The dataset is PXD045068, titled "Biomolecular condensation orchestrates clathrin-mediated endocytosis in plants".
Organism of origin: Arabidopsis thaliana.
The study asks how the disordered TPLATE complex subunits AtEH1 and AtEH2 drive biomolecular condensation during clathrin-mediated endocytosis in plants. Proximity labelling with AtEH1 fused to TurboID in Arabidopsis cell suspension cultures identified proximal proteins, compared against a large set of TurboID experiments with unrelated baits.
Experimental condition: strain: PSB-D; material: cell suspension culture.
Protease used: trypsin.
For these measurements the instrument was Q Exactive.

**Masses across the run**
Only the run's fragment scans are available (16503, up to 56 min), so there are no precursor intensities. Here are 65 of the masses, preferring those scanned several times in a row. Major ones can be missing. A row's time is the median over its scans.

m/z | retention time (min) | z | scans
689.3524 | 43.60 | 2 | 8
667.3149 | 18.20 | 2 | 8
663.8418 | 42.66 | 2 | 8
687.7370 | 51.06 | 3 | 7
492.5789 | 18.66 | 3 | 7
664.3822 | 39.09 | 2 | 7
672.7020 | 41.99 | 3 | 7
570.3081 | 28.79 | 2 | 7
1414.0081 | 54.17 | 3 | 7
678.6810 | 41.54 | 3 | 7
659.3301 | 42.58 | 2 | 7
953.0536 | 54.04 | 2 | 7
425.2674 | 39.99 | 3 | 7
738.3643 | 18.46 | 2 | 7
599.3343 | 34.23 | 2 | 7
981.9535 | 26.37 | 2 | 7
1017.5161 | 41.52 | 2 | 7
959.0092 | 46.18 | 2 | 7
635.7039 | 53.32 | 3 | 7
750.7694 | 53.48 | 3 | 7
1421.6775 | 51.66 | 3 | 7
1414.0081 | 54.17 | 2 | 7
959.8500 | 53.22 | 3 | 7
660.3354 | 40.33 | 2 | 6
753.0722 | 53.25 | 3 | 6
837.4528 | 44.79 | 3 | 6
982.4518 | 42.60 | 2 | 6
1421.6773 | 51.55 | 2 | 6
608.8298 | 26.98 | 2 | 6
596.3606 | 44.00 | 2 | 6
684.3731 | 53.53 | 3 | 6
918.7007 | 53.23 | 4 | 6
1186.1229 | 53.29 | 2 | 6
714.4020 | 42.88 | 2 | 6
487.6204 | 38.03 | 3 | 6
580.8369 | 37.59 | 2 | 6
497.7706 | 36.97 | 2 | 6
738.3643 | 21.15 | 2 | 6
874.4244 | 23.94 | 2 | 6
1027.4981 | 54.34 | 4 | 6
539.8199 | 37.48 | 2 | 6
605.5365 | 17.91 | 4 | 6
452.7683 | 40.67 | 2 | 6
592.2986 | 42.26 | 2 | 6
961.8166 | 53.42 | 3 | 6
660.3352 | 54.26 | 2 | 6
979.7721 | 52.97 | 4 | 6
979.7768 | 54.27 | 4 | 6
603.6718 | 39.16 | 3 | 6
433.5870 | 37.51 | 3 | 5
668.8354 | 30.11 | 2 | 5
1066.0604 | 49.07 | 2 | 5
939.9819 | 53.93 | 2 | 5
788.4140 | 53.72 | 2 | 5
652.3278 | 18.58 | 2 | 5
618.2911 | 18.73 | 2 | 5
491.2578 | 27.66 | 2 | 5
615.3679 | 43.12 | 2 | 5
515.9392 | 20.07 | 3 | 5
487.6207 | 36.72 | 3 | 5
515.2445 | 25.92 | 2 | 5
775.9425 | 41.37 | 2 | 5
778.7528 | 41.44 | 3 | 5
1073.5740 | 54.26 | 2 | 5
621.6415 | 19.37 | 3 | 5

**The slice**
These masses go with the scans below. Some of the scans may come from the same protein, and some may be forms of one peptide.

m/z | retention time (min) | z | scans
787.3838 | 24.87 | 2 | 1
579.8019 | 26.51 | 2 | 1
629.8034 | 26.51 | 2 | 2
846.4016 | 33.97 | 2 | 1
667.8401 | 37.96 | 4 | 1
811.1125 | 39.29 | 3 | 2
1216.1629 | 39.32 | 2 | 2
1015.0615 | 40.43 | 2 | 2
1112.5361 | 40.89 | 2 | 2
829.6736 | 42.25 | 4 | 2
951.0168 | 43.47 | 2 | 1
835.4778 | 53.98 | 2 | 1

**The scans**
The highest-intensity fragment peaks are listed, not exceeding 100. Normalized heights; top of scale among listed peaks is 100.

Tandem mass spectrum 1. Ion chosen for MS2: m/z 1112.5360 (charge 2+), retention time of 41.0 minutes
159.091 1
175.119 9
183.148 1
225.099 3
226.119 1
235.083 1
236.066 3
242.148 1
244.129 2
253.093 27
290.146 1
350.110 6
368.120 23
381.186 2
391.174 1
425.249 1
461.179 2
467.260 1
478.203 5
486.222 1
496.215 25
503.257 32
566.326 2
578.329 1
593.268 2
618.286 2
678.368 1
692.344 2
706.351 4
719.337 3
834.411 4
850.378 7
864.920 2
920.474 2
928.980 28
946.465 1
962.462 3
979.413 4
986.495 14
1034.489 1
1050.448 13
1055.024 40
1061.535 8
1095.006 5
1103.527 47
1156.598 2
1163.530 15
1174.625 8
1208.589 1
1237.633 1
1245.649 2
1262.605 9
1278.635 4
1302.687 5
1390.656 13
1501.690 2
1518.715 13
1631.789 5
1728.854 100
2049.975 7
Proposed peptides:
1. DHDKPIQQVIAEMTDGGVDR (0.99)
Matched peaks:
m/z 175.119: y1
m/z 290.146: y2
m/z 503.257: y5
m/z 618.286: y6
m/z 719.337: y7
m/z 850.378: y8
m/z 979.413: y9
m/z 1050.448: y10
m/z 1163.530: y11
m/z 1262.605: y12
m/z 1390.656: y13
m/z 1518.715: y14
m/z 1631.789: y15
m/z 1728.854: y16
m/z 928.980: y17^2+
m/z 986.495: y18^2+
m/z 1055.024: y19^2+
m/z 253.093: b2
m/z 368.120: b3
m/z 496.215: b4
m/z 593.268: b5
m/z 706.351: b6
m/z 834.411: b7
m/z 962.462: b8
m/z 1061.535: b9
m/z 1174.625: b10
m/z 1245.649: b11
m/z 2049.975: b19
m/z 1501.690: y14-NH3
m/z 920.474: y17-NH3^2+
m/z 235.083: b2-H2O
m/z 350.110: b3-H2O
m/z 478.203: b4-H2O
m/z 1156.598: b10-H2O
m/z 225.099: a2
m/z 1103.527: p-H2O^2+
m/z 242.148: int(IQ)
m/z 244.129: int(DK)
m/z 381.186: int(HDK)
m/z 467.260: int(PIQQ)
m/z 566.326: int(PIQQV)

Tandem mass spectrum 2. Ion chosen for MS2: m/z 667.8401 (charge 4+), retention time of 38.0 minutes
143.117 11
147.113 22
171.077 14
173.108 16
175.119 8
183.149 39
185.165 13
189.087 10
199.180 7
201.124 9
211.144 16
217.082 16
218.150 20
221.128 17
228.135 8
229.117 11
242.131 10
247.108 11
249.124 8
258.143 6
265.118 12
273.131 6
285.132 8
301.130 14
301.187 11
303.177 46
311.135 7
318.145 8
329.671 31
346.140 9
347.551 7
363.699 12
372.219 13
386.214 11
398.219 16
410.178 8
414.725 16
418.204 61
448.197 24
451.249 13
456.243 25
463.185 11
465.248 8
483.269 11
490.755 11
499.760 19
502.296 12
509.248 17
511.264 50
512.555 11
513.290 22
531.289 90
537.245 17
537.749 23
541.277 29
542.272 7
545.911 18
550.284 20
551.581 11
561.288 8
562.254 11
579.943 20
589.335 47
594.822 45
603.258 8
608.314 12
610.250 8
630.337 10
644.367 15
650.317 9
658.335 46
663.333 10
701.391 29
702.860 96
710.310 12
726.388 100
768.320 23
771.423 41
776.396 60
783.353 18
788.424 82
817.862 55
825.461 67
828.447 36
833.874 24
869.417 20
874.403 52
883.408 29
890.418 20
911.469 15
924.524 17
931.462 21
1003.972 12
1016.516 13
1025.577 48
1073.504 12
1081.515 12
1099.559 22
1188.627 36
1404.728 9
Proposed peptides:
1. PIYHFLGTSTFSEYTVVHSGQVAK (0.99)
Matched peaks:
m/z 147.113: y1
m/z 218.150: y2
m/z 502.296: y5
m/z 589.335: y6
m/z 726.388: y7
m/z 363.699: y7^2+
m/z 825.461: y8
m/z 924.524: y9
m/z 1025.577: y10
m/z 513.290: y10^2+
m/z 1188.627: y11
m/z 594.822: y11^2+
m/z 1404.728: y13
m/z 702.860: y13^2+
m/z 776.396: y14^2+
m/z 211.144: b2
m/z 511.264: b4
m/z 658.335: b5
m/z 329.671: b5^2+
m/z 771.423: b6
m/z 386.214: b6^2+
m/z 828.447: b7
m/z 414.725: b7^2+
m/z 465.248: b8^2+
m/z 1016.516: b9
m/z 201.124: y2-NH3
m/z 911.469: b8-H2O
m/z 456.243: b8-H2O^2+
m/z 499.760: b9-H2O^2+
m/z 1099.559: b10-H2O
m/z 550.284: b10-H2O^2+
m/z 183.149: a2
m/z 483.269: a4
m/z 630.337: a5
m/z 663.333: p-H2O^4+
m/z 171.077: int(TS-H2O)
m/z 189.087: int(TS)
m/z 217.082: int(SE)
m/z 221.128: int(TF-CO)
m/z 228.135: int(QV)
m/z 247.108: int(YT-H2O)
m/z 249.124: int(TF)
m/z 265.118: int(YT)
m/z 301.130: int(YH)
m/z 398.219: int(HFL)
m/z 410.178: int(HSGQ)
m/z 448.197: int(YHF)

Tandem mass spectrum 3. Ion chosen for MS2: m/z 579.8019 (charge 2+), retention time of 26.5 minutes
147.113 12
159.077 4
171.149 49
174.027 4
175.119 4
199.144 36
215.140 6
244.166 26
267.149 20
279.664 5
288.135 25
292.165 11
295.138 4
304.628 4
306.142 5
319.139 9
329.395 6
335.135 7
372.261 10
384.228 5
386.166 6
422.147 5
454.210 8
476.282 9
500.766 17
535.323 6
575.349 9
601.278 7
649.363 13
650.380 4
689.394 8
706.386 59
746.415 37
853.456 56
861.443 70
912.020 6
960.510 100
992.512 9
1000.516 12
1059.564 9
Proposed peptides:
1. GTFFGNYKPK (0.99)
Matched peaks:
m/z 147.113: y1
m/z 244.166: y2
m/z 372.261: y3
m/z 535.323: y4
m/z 649.363: y5
m/z 706.386: y6
m/z 853.456: y7
m/z 1000.516: y8
m/z 500.766: y8^2+
m/z 159.077: b2
m/z 306.142: b3
m/z 288.135: b3-H2O
m/z 319.139: int(FGN)
m/z 335.135: int(GNY)

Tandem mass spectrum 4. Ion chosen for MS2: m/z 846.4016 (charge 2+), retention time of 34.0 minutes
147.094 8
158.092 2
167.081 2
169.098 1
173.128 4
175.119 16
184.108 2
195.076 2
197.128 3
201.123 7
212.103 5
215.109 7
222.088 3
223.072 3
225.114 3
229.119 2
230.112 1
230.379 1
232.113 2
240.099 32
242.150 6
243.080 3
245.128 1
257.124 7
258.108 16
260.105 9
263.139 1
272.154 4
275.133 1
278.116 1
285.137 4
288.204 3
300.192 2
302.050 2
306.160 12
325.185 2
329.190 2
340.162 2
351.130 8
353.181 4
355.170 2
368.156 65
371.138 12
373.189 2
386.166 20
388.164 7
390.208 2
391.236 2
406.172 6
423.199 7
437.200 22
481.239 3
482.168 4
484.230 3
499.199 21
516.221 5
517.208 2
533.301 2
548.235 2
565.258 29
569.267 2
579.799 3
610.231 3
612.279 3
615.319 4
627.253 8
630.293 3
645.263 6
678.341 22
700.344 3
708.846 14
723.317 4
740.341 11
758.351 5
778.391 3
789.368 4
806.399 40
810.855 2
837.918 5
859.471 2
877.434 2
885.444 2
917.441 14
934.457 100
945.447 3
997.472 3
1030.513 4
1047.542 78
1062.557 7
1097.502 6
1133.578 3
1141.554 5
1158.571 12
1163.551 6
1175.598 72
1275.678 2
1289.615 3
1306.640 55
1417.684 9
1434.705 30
Proposed peptides:
1. EQQMQIQQLQMMR (0.99)
Matched peaks:
m/z 175.119: y1
m/z 306.160: y2
m/z 437.200: y3
m/z 565.258: y4
m/z 678.341: y5
m/z 806.399: y6
m/z 934.457: y7
m/z 1047.542: y8
m/z 1175.598: y9
m/z 1306.640: y10
m/z 1434.705: y11
m/z 258.108: b2
m/z 386.166: b3
m/z 517.208: b4
m/z 645.263: b5
m/z 758.351: b6
m/z 158.092: y1-NH3
m/z 548.235: y4-NH3
m/z 789.368: y6-NH3
m/z 1030.513: y8-NH3
m/z 1158.571: y9-NH3
m/z 1289.615: y10-NH3
m/z 1417.684: y11-NH3
m/z 240.099: b2-H2O
m/z 368.156: b3-H2O
m/z 499.199: b4-H2O
m/z 627.253: b5-H2O
m/z 740.341: b6-H2O
m/z 230.112: a2
m/z 232.113: int(QM-CO)
m/z 242.150: int(QI)
m/z 257.124: int(QQ)
m/z 260.105: int(QM)
m/z 373.189: int(MQI)
m/z 388.164: int(QQM)
m/z 516.221: int(QQMQ)

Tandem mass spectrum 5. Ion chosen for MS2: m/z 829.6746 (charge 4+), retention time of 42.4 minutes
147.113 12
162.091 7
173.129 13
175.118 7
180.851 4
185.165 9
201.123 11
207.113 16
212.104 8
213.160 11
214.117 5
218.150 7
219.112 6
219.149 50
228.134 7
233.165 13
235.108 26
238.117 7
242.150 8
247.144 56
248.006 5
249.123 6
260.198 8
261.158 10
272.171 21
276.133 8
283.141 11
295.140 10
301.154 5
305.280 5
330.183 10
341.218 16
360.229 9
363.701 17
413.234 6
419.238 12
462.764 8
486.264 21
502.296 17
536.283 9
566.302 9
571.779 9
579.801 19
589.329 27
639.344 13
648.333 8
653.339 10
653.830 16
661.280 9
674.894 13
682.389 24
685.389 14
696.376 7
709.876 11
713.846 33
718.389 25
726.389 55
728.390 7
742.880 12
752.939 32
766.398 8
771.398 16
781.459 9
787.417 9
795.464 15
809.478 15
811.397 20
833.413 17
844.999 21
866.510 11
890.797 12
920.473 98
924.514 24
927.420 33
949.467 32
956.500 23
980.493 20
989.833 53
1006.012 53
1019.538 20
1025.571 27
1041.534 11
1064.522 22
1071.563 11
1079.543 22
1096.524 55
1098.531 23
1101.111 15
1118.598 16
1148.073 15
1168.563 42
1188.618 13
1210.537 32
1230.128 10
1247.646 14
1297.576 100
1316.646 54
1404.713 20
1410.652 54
Against scan 2, this peptide measures about 647.34 Da heavier. Shared peaks include that scan's y2, y5, y6, y7, y7^2+, y9, y10 and y13. Moved by the same mass, divided by the ion's charge: that scan's b5^2+ to 653.339 (b11^2+ here), b6^2+ to 709.876 (b12^2+ here).
Proposed peptides:
1. FSIN(+0.98)GKPIYHFLGTSTFSEYTVVHSGQVAK (0.95)
Matched peaks:
m/z 147.113: y1
m/z 218.150: y2
m/z 502.296: y5
m/z 589.329: y6
m/z 726.389: y7
m/z 363.701: y7^2+
m/z 413.234: y8^2+
m/z 924.514: y9
m/z 462.764: y9^2+
m/z 1025.571: y10
m/z 1404.713: y13
m/z 949.467: y18^2+
m/z 1006.012: y19^2+
m/z 1079.543: y20^2+
m/z 1148.073: y21^2+
m/z 742.880: y27^4+
m/z 235.108: b2
m/z 648.333: b6
m/z 579.801: b10^2+
m/z 653.339: b11^2+
m/z 709.876: b12^2+
m/z 1064.522: b19^2+
m/z 201.123: y2-NH3
m/z 330.183: b3-H2O
m/z 207.113: a2

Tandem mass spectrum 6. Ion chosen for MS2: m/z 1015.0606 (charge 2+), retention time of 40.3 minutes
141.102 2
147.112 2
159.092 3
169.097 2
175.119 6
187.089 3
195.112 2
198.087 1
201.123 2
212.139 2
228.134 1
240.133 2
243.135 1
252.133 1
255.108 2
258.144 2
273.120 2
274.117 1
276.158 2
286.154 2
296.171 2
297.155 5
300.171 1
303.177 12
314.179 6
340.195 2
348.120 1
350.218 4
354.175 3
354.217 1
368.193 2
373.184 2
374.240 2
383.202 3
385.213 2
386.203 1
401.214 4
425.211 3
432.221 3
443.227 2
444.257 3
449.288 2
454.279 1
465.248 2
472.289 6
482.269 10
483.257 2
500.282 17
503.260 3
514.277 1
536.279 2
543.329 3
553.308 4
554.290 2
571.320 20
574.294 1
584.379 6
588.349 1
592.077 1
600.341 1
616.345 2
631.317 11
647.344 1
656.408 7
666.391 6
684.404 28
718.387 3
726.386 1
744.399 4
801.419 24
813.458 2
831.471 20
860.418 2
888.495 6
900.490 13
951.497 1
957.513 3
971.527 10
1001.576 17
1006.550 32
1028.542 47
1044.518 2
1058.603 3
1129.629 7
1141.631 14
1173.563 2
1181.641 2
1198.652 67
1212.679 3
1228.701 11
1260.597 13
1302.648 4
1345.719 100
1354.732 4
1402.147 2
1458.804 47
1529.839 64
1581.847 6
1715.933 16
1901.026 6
Proposed peptides:
1. KGQSVAIFGLGAVGLGAAEGAR (0.99)
Matched peaks:
m/z 175.119: y1
m/z 303.177: y3
m/z 432.221: y4
m/z 503.260: y5
m/z 574.294: y6
m/z 631.317: y7
m/z 744.399: y8
m/z 801.419: y9
m/z 900.490: y10
m/z 971.527: y11
m/z 1028.542: y12
m/z 1141.631: y13
m/z 1198.652: y14
m/z 1345.719: y15
m/z 1458.804: y16
m/z 1529.839: y17
m/z 1715.933: y19
m/z 1901.026: y21
m/z 314.179: b3
m/z 401.214: b4
m/z 500.282: b5
m/z 571.320: b6
m/z 684.404: b7
m/z 831.471: b8
m/z 888.495: b9
m/z 1001.576: b10
m/z 1058.603: b11
m/z 1129.629: b12
m/z 1228.701: b13
m/z 286.154: y3-NH3
m/z 726.386: y8-H2O
m/z 169.097: b2-NH3
m/z 296.171: b3-H2O
m/z 297.155: b3-NH3
m/z 383.202: b4-H2O
m/z 482.269: b5-H2O
m/z 483.257: b5-NH3
m/z 553.308: b6-H2O
m/z 554.290: b6-NH3
m/z 666.391: b7-H2O
m/z 813.458: b8-H2O
m/z 472.289: a5
m/z 656.408: a7
m/z 1006.550: p-NH3^2+
m/z 228.134: int(GLG)
m/z 240.133: int(SVA-H2O)
m/z 255.108: int(GQS-H2O)
m/z 258.144: int(SVA)
m/z 273.120: int(GQS)
m/z 386.203: int(QSVA)

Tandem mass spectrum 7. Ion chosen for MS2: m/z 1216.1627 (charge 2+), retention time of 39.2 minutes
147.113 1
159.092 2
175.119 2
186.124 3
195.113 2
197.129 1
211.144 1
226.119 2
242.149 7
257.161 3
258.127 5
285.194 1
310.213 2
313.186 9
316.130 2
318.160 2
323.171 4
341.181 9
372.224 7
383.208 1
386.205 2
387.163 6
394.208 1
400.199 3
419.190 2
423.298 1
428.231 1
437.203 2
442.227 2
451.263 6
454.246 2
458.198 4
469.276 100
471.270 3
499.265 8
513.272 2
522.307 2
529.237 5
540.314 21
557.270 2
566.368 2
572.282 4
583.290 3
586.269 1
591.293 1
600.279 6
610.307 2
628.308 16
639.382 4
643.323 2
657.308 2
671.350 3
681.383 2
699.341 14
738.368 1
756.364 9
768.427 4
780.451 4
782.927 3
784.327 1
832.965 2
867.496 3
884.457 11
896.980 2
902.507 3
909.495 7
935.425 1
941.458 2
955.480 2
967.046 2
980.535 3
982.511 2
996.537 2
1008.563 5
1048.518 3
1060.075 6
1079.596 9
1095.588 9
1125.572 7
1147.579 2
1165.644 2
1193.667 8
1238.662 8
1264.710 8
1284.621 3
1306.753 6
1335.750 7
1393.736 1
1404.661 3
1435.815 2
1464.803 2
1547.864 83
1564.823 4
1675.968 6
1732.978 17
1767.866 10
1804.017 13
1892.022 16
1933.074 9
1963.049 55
Proposed peptides:
1. AAVAWEAGKPLVIEEVEVAPPQK (0.99)
Matched peaks:
m/z 147.113: y1
m/z 372.224: y3
m/z 469.276: y4
m/z 540.314: y5
m/z 639.382: y6
m/z 768.427: y7
m/z 867.496: y8
m/z 996.537: y9
m/z 1125.572: y10
m/z 1238.662: y11
m/z 1547.864: y14
m/z 1675.968: y15
m/z 1732.978: y16
m/z 1804.017: y17
m/z 902.507: y17^2+
m/z 1933.074: y18
m/z 967.046: y18^2+
m/z 1060.075: y19^2+
m/z 1095.588: y20^2+
m/z 242.149: b3
m/z 313.186: b4
m/z 499.265: b5
m/z 628.308: b6
m/z 699.341: b7
m/z 756.364: b8
m/z 884.457: b9
m/z 1193.667: b12
m/z 1306.753: b13
m/z 1564.823: b15
m/z 782.927: b15^2+
m/z 896.980: b17^2+
m/z 1892.022: b18
m/z 1963.049: b19
m/z 257.161: y2-H2O
m/z 451.263: y4-H2O
m/z 610.307: b6-H2O
m/z 738.368: b8-H2O
m/z 471.270: a5
m/z 671.350: a7
m/z 186.124: int(GK)
m/z 195.113: int(PP)
m/z 211.144: int(PL)
m/z 226.119: int(PQ)
m/z 310.213: int(PLV)
m/z 316.130: int(WE)
m/z 323.171: int(PPQ)
m/z 386.205: int(EAGK)
m/z 387.163: int(AWE)
m/z 394.208: int(APPQ)
m/z 423.298: int(PLVI)
m/z 428.231: int(AVAW)
m/z 681.383: int(PLVIEE)
m/z 159.092: imm. W

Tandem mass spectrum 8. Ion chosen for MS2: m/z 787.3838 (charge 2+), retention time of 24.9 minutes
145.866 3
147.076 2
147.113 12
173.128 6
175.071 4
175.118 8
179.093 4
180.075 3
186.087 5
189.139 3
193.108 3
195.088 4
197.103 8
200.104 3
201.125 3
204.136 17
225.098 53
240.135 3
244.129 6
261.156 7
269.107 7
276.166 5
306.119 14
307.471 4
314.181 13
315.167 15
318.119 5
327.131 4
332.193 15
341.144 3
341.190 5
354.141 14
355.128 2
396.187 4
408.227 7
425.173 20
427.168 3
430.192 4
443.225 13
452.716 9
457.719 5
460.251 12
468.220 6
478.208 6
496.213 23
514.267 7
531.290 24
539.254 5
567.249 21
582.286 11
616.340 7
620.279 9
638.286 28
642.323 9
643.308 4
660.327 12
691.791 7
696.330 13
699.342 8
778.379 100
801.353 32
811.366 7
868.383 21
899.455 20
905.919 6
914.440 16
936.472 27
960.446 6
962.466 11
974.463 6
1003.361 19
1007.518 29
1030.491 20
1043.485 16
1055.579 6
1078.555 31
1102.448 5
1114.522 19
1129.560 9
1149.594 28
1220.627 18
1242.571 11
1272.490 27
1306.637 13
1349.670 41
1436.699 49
Proposed peptides:
1. HSEAAAAYIEAQQGK (0.99)
Matched peaks:
m/z 147.113: y1
m/z 204.136: y2
m/z 332.193: y3
m/z 460.251: y4
m/z 531.290: y5
m/z 660.327: y6
m/z 936.472: y8
m/z 1007.518: y9
m/z 1078.555: y10
m/z 1149.594: y11
m/z 1220.627: y12
m/z 1349.670: y13
m/z 1436.699: y14
m/z 225.098: b2
m/z 354.141: b3
m/z 425.173: b4
m/z 496.213: b5
m/z 567.249: b6
m/z 638.286: b7
m/z 801.353: b8
m/z 914.440: b9
m/z 457.719: b9^2+
m/z 1043.485: b10
m/z 1114.522: b11
m/z 1242.571: b12
m/z 314.181: y3-H2O
m/z 315.167: y3-NH3
m/z 443.225: y4-NH3
m/z 514.267: y5-NH3
m/z 642.323: y6-H2O
m/z 643.308: y6-NH3
m/z 478.208: b5-H2O
m/z 620.279: b7-H2O
m/z 197.103: a2
m/z 468.220: a5
m/z 539.254: a6
m/z 778.379: p-H2O^2+
m/z 186.087: int(QG)
m/z 200.104: int(AQ)

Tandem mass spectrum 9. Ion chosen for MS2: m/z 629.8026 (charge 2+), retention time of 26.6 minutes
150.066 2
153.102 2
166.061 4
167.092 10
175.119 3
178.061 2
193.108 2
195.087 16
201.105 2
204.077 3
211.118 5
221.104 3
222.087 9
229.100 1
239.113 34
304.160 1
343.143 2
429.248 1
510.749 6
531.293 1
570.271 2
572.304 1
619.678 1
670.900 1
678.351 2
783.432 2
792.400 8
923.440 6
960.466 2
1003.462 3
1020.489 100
Proposed peptides:
1. THPMNFLNER (0.99)
Matched peaks:
m/z 175.119: y1
m/z 304.160: y2
m/z 531.293: y4
m/z 678.351: y5
m/z 792.400: y6
m/z 923.440: y7
m/z 1020.489: y8
m/z 510.749: y8^2+
m/z 239.113: b2
m/z 1003.462: y8-NH3
m/z 570.271: y9-H2O^2+
m/z 221.104: b2-H2O
m/z 211.118: a2
m/z 201.105: int(PM-CO)
m/z 229.100: int(PM)
m/z 343.143: int(PMN)

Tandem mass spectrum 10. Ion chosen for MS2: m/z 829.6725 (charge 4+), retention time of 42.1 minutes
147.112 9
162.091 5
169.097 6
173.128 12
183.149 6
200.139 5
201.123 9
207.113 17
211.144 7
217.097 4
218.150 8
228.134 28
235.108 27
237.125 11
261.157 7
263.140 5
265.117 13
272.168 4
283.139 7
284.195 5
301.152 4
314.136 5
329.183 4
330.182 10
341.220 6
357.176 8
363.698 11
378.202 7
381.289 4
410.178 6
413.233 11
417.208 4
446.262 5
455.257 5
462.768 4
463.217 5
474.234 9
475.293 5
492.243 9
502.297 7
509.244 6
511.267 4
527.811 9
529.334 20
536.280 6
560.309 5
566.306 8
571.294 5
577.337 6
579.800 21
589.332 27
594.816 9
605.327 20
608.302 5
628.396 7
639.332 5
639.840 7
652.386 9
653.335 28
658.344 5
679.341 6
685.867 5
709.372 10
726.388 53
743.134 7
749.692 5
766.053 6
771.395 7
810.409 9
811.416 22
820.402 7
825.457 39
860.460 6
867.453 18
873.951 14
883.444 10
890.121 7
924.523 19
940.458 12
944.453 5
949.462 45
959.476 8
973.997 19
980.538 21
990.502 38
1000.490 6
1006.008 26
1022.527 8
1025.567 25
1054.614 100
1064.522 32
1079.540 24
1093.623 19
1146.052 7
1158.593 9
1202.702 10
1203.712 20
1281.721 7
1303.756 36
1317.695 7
Same precursor as scan 5 and at about the same time. Recurring here: that scan's y7^2+, y8^2+, y9, y9^2+, y10, y18^2+, y19^2+ and y20^2+.
Proposed peptides:
1. FSIN(+0.98)GKPIYHFLGTSTFSEYTVVHSGQVAK (0.95)
Matched peaks:
m/z 147.112: y1
m/z 218.150: y2
m/z 502.297: y5
m/z 589.332: y6
m/z 726.388: y7
m/z 363.698: y7^2+
m/z 825.457: y8
m/z 413.233: y8^2+
m/z 924.523: y9
m/z 462.768: y9^2+
m/z 1025.567: y10
m/z 594.816: y11^2+
m/z 949.462: y18^2+
m/z 1006.008: y19^2+
m/z 1079.540: y20^2+
m/z 890.121: y24^3+
m/z 235.108: b2
m/z 463.217: b4
m/z 511.267: b9^2+
m/z 1158.593: b10
m/z 579.800: b10^2+
m/z 653.335: b11^2+
m/z 1064.522: b19^2+
m/z 1146.052: b20^2+
m/z 1000.490: b27^3+
m/z 200.139: y2-H2O
m/z 201.123: y2-NH3
m/z 940.458: y18-H2O^2+
m/z 217.097: b2-H2O
m/z 330.182: b3-H2O
m/z 571.294: b10-NH3^2+
m/z 873.951: b16-H2O^2+
m/z 207.113: a2
m/z 183.149: int(PI-CO)
m/z 211.144: int(PI)
m/z 228.134: int(QV)
m/z 237.125: int(YT-CO)
m/z 261.157: int(FL)
m/z 265.117: int(YT)
m/z 301.152: int(N(+0.98)GK)
m/z 410.178: int(HSGQ)

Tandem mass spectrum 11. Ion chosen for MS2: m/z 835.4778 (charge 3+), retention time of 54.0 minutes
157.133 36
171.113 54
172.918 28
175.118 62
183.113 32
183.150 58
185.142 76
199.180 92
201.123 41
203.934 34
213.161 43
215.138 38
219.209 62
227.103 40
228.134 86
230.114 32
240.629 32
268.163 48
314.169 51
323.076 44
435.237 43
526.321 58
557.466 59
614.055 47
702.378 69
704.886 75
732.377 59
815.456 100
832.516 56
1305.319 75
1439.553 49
Proposed peptides: unassigned

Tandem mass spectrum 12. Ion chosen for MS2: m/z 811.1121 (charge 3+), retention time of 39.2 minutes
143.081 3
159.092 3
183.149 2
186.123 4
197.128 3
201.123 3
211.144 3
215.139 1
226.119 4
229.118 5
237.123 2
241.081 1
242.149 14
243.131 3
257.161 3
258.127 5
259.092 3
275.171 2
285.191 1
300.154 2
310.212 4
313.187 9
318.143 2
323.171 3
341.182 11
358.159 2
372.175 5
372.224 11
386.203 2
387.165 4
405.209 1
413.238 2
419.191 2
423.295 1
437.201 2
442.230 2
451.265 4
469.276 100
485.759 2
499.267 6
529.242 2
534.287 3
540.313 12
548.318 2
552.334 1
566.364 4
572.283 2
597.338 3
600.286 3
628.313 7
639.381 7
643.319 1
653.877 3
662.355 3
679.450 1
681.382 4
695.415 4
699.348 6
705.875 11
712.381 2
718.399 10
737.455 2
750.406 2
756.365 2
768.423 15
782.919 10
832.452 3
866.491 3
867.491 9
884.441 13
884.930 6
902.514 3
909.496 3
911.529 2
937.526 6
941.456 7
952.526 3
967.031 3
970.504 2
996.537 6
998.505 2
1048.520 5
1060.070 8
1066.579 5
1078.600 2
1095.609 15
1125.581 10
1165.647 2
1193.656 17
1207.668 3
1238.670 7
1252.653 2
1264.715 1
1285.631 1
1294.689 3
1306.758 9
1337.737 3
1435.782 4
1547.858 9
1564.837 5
Same neutral mass as scan 7, at another charge and at about the same time. Shared peaks include that scan's y9, y10, y11, y14, y17^2+, y18^2+, y19^2+ and y20^2+.
Proposed peptides:
1. AAVAWEAGKPLVIEEVEVAPPQK (0.99)
Matched peaks:
m/z 275.171: y2
m/z 372.224: y3
m/z 469.276: y4
m/z 540.313: y5
m/z 639.381: y6
m/z 768.423: y7
m/z 867.491: y8
m/z 996.537: y9
m/z 1125.581: y10
m/z 1238.670: y11
m/z 1337.737: y12
m/z 1547.858: y14
m/z 902.514: y17^2+
m/z 967.031: y18^2+
m/z 1060.070: y19^2+
m/z 1095.609: y20^2+
m/z 143.081: b2
m/z 242.149: b3
m/z 313.187: b4
m/z 499.267: b5
m/z 628.313: b6
m/z 699.348: b7
m/z 756.365: b8
m/z 1193.656: b12
m/z 597.338: b12^2+
m/z 1306.758: b13
m/z 653.877: b13^2+
m/z 1435.782: b14
m/z 718.399: b14^2+
m/z 1564.837: b15
m/z 782.919: b15^2+
m/z 832.452: b16^2+
m/z 257.161: y2-H2O
m/z 451.265: y4-H2O
m/z 750.406: y7-H2O
m/z 285.191: a4
m/z 183.149: int(PL-CO)
m/z 186.123: int(GK)
m/z 201.123: int(EV-CO)
m/z 211.144: int(PL)
m/z 215.139: int(IE-CO)
m/z 226.119: int(PQ)
m/z 229.118: int(EV)
m/z 241.081: int(EE-H2O)
m/z 243.131: int(IE)
m/z 259.092: int(EE)
m/z 300.154: int(EVA)
m/z 310.212: int(PLV)
m/z 323.171: int(PPQ)
m/z 358.159: int(EEV)
m/z 372.175: int(IEE)
m/z 386.203: int(EAGK)
m/z 387.165: int(AWE)
m/z 423.295: int(PLVI)
m/z 681.382: int(PLVIEE)
m/z 159.092: imm. W

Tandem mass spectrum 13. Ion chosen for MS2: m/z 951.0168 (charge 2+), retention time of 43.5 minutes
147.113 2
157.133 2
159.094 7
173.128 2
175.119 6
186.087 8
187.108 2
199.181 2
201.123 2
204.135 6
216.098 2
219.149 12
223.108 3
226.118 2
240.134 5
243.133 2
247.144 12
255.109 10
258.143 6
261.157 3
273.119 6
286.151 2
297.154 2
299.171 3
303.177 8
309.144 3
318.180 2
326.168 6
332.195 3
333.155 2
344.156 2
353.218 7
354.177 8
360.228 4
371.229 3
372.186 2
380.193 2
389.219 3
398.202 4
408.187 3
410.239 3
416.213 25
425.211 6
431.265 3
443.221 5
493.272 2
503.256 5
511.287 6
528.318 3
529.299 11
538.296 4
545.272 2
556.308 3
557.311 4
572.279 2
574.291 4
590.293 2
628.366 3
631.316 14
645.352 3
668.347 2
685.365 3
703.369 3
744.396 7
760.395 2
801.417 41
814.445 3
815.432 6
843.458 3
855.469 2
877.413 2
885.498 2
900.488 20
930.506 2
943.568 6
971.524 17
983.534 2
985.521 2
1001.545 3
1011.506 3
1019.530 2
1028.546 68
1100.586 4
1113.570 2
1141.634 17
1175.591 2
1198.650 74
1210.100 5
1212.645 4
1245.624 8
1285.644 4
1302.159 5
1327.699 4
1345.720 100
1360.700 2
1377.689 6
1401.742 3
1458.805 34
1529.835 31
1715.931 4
Relative to scan 6, this peptide measures about 128.09 Da lighter. Shared peaks include scan 6's y11, y12, y13, y14, y15, y16, y17 and y19. Moved by the same mass: scan 6's b3 to 186.087 (b2 here), b4 to 273.119 (b3 here), b5 to 372.186 (b4 here), b6 to 443.221 (b5 here), b7 to 556.308 (b6 here).
Proposed peptides:
1. GQSVAIFGLGAVGLGAAEGAR (0.99)
Matched peaks:
m/z 175.119: y1
m/z 303.177: y3
m/z 503.256: y5
m/z 574.291: y6
m/z 631.316: y7
m/z 744.396: y8
m/z 801.417: y9
m/z 900.488: y10
m/z 971.524: y11
m/z 1028.546: y12
m/z 1141.634: y13
m/z 1198.650: y14
m/z 1345.720: y15
m/z 1458.805: y16
m/z 1529.835: y17
m/z 1715.931: y19
m/z 186.087: b2
m/z 273.119: b3
m/z 372.186: b4
m/z 443.221: b5
m/z 556.308: b6
m/z 703.369: b7
m/z 760.395: b8
m/z 930.506: b10
m/z 1001.545: b11
m/z 286.151: y3-NH3
m/z 1011.506: y12-NH3
m/z 1327.699: y15-H2O
m/z 255.109: b3-H2O
m/z 354.177: b4-H2O
m/z 425.211: b5-H2O
m/z 538.296: b6-H2O
m/z 685.365: b7-H2O
m/z 855.469: b9-H2O
m/z 983.534: b11-H2O
m/z 187.108: int(SV)
m/z 216.098: int(QS)
m/z 240.134: int(SVA-H2O)
m/z 258.143: int(SVA)
m/z 261.157: int(IF)
m/z 299.171: int(GLGA)
m/z 318.180: int(IFG)
m/z 332.195: int(AIF)
m/z 371.229: int(SVAI)
m/z 389.219: int(AIFG)
Likely also present: VFLAAATLRPETMYGQTNAWVLPDGK, charge 3, m/z 950.49; its peaks: y1 147.113, y2 204.135, b2 247.144, b3 360.228, y4 416.213, b4 431.265, y5 529.299, y6 628.366, y7 814.445, b9 943.568, y12 1285.644

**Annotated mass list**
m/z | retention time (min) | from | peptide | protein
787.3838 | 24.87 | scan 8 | HSEAAAAYIEAQQGK | LUH
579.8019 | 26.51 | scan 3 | GTFFGNYKPK | ADH1
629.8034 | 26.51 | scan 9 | THPMNFLNER | ADH1
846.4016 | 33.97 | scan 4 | EQQMQIQQLQMMR | LUH
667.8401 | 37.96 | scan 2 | PIYHFLGTSTFSEYTVVHSGQVAK | ADH1
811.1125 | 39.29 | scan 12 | AAVAWEAGKPLVIEEVEVAPPQK | ADH1
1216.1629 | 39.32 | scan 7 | AAVAWEAGKPLVIEEVEVAPPQK | ADH1
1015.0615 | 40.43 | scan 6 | KGQSVAIFGLGAVGLGAAEGAR | ADH1
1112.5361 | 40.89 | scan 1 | DHDKPIQQVIAEMTDGGVDR | ADH1
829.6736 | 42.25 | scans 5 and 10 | FSIN(+0.98)GKPIYHFLGTSTFSEYTVVHSGQVAK | ADH1
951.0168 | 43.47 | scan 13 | GQSVAIFGLGAVGLGAAEGAR | ADH1
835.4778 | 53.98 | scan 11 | unlabelled | -

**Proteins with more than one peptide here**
- Scans 1, 2, 3, 5, 6, 7, 9, 10, 12 and 13: 8 peptides of Alcohol dehydrogenase class-P (ADH1, P06525). These scans cover residues 12-34, 133-162, 194-215, 248-267, 306-315 and 319-328 of its 379 residues.
- Scans 4 and 8: 2 peptides of Transcriptional corepressor LEUNIG_HOMOLOG (LUH, O48847). These scans cover residues 71-85 and 88-100 of its 787 residues.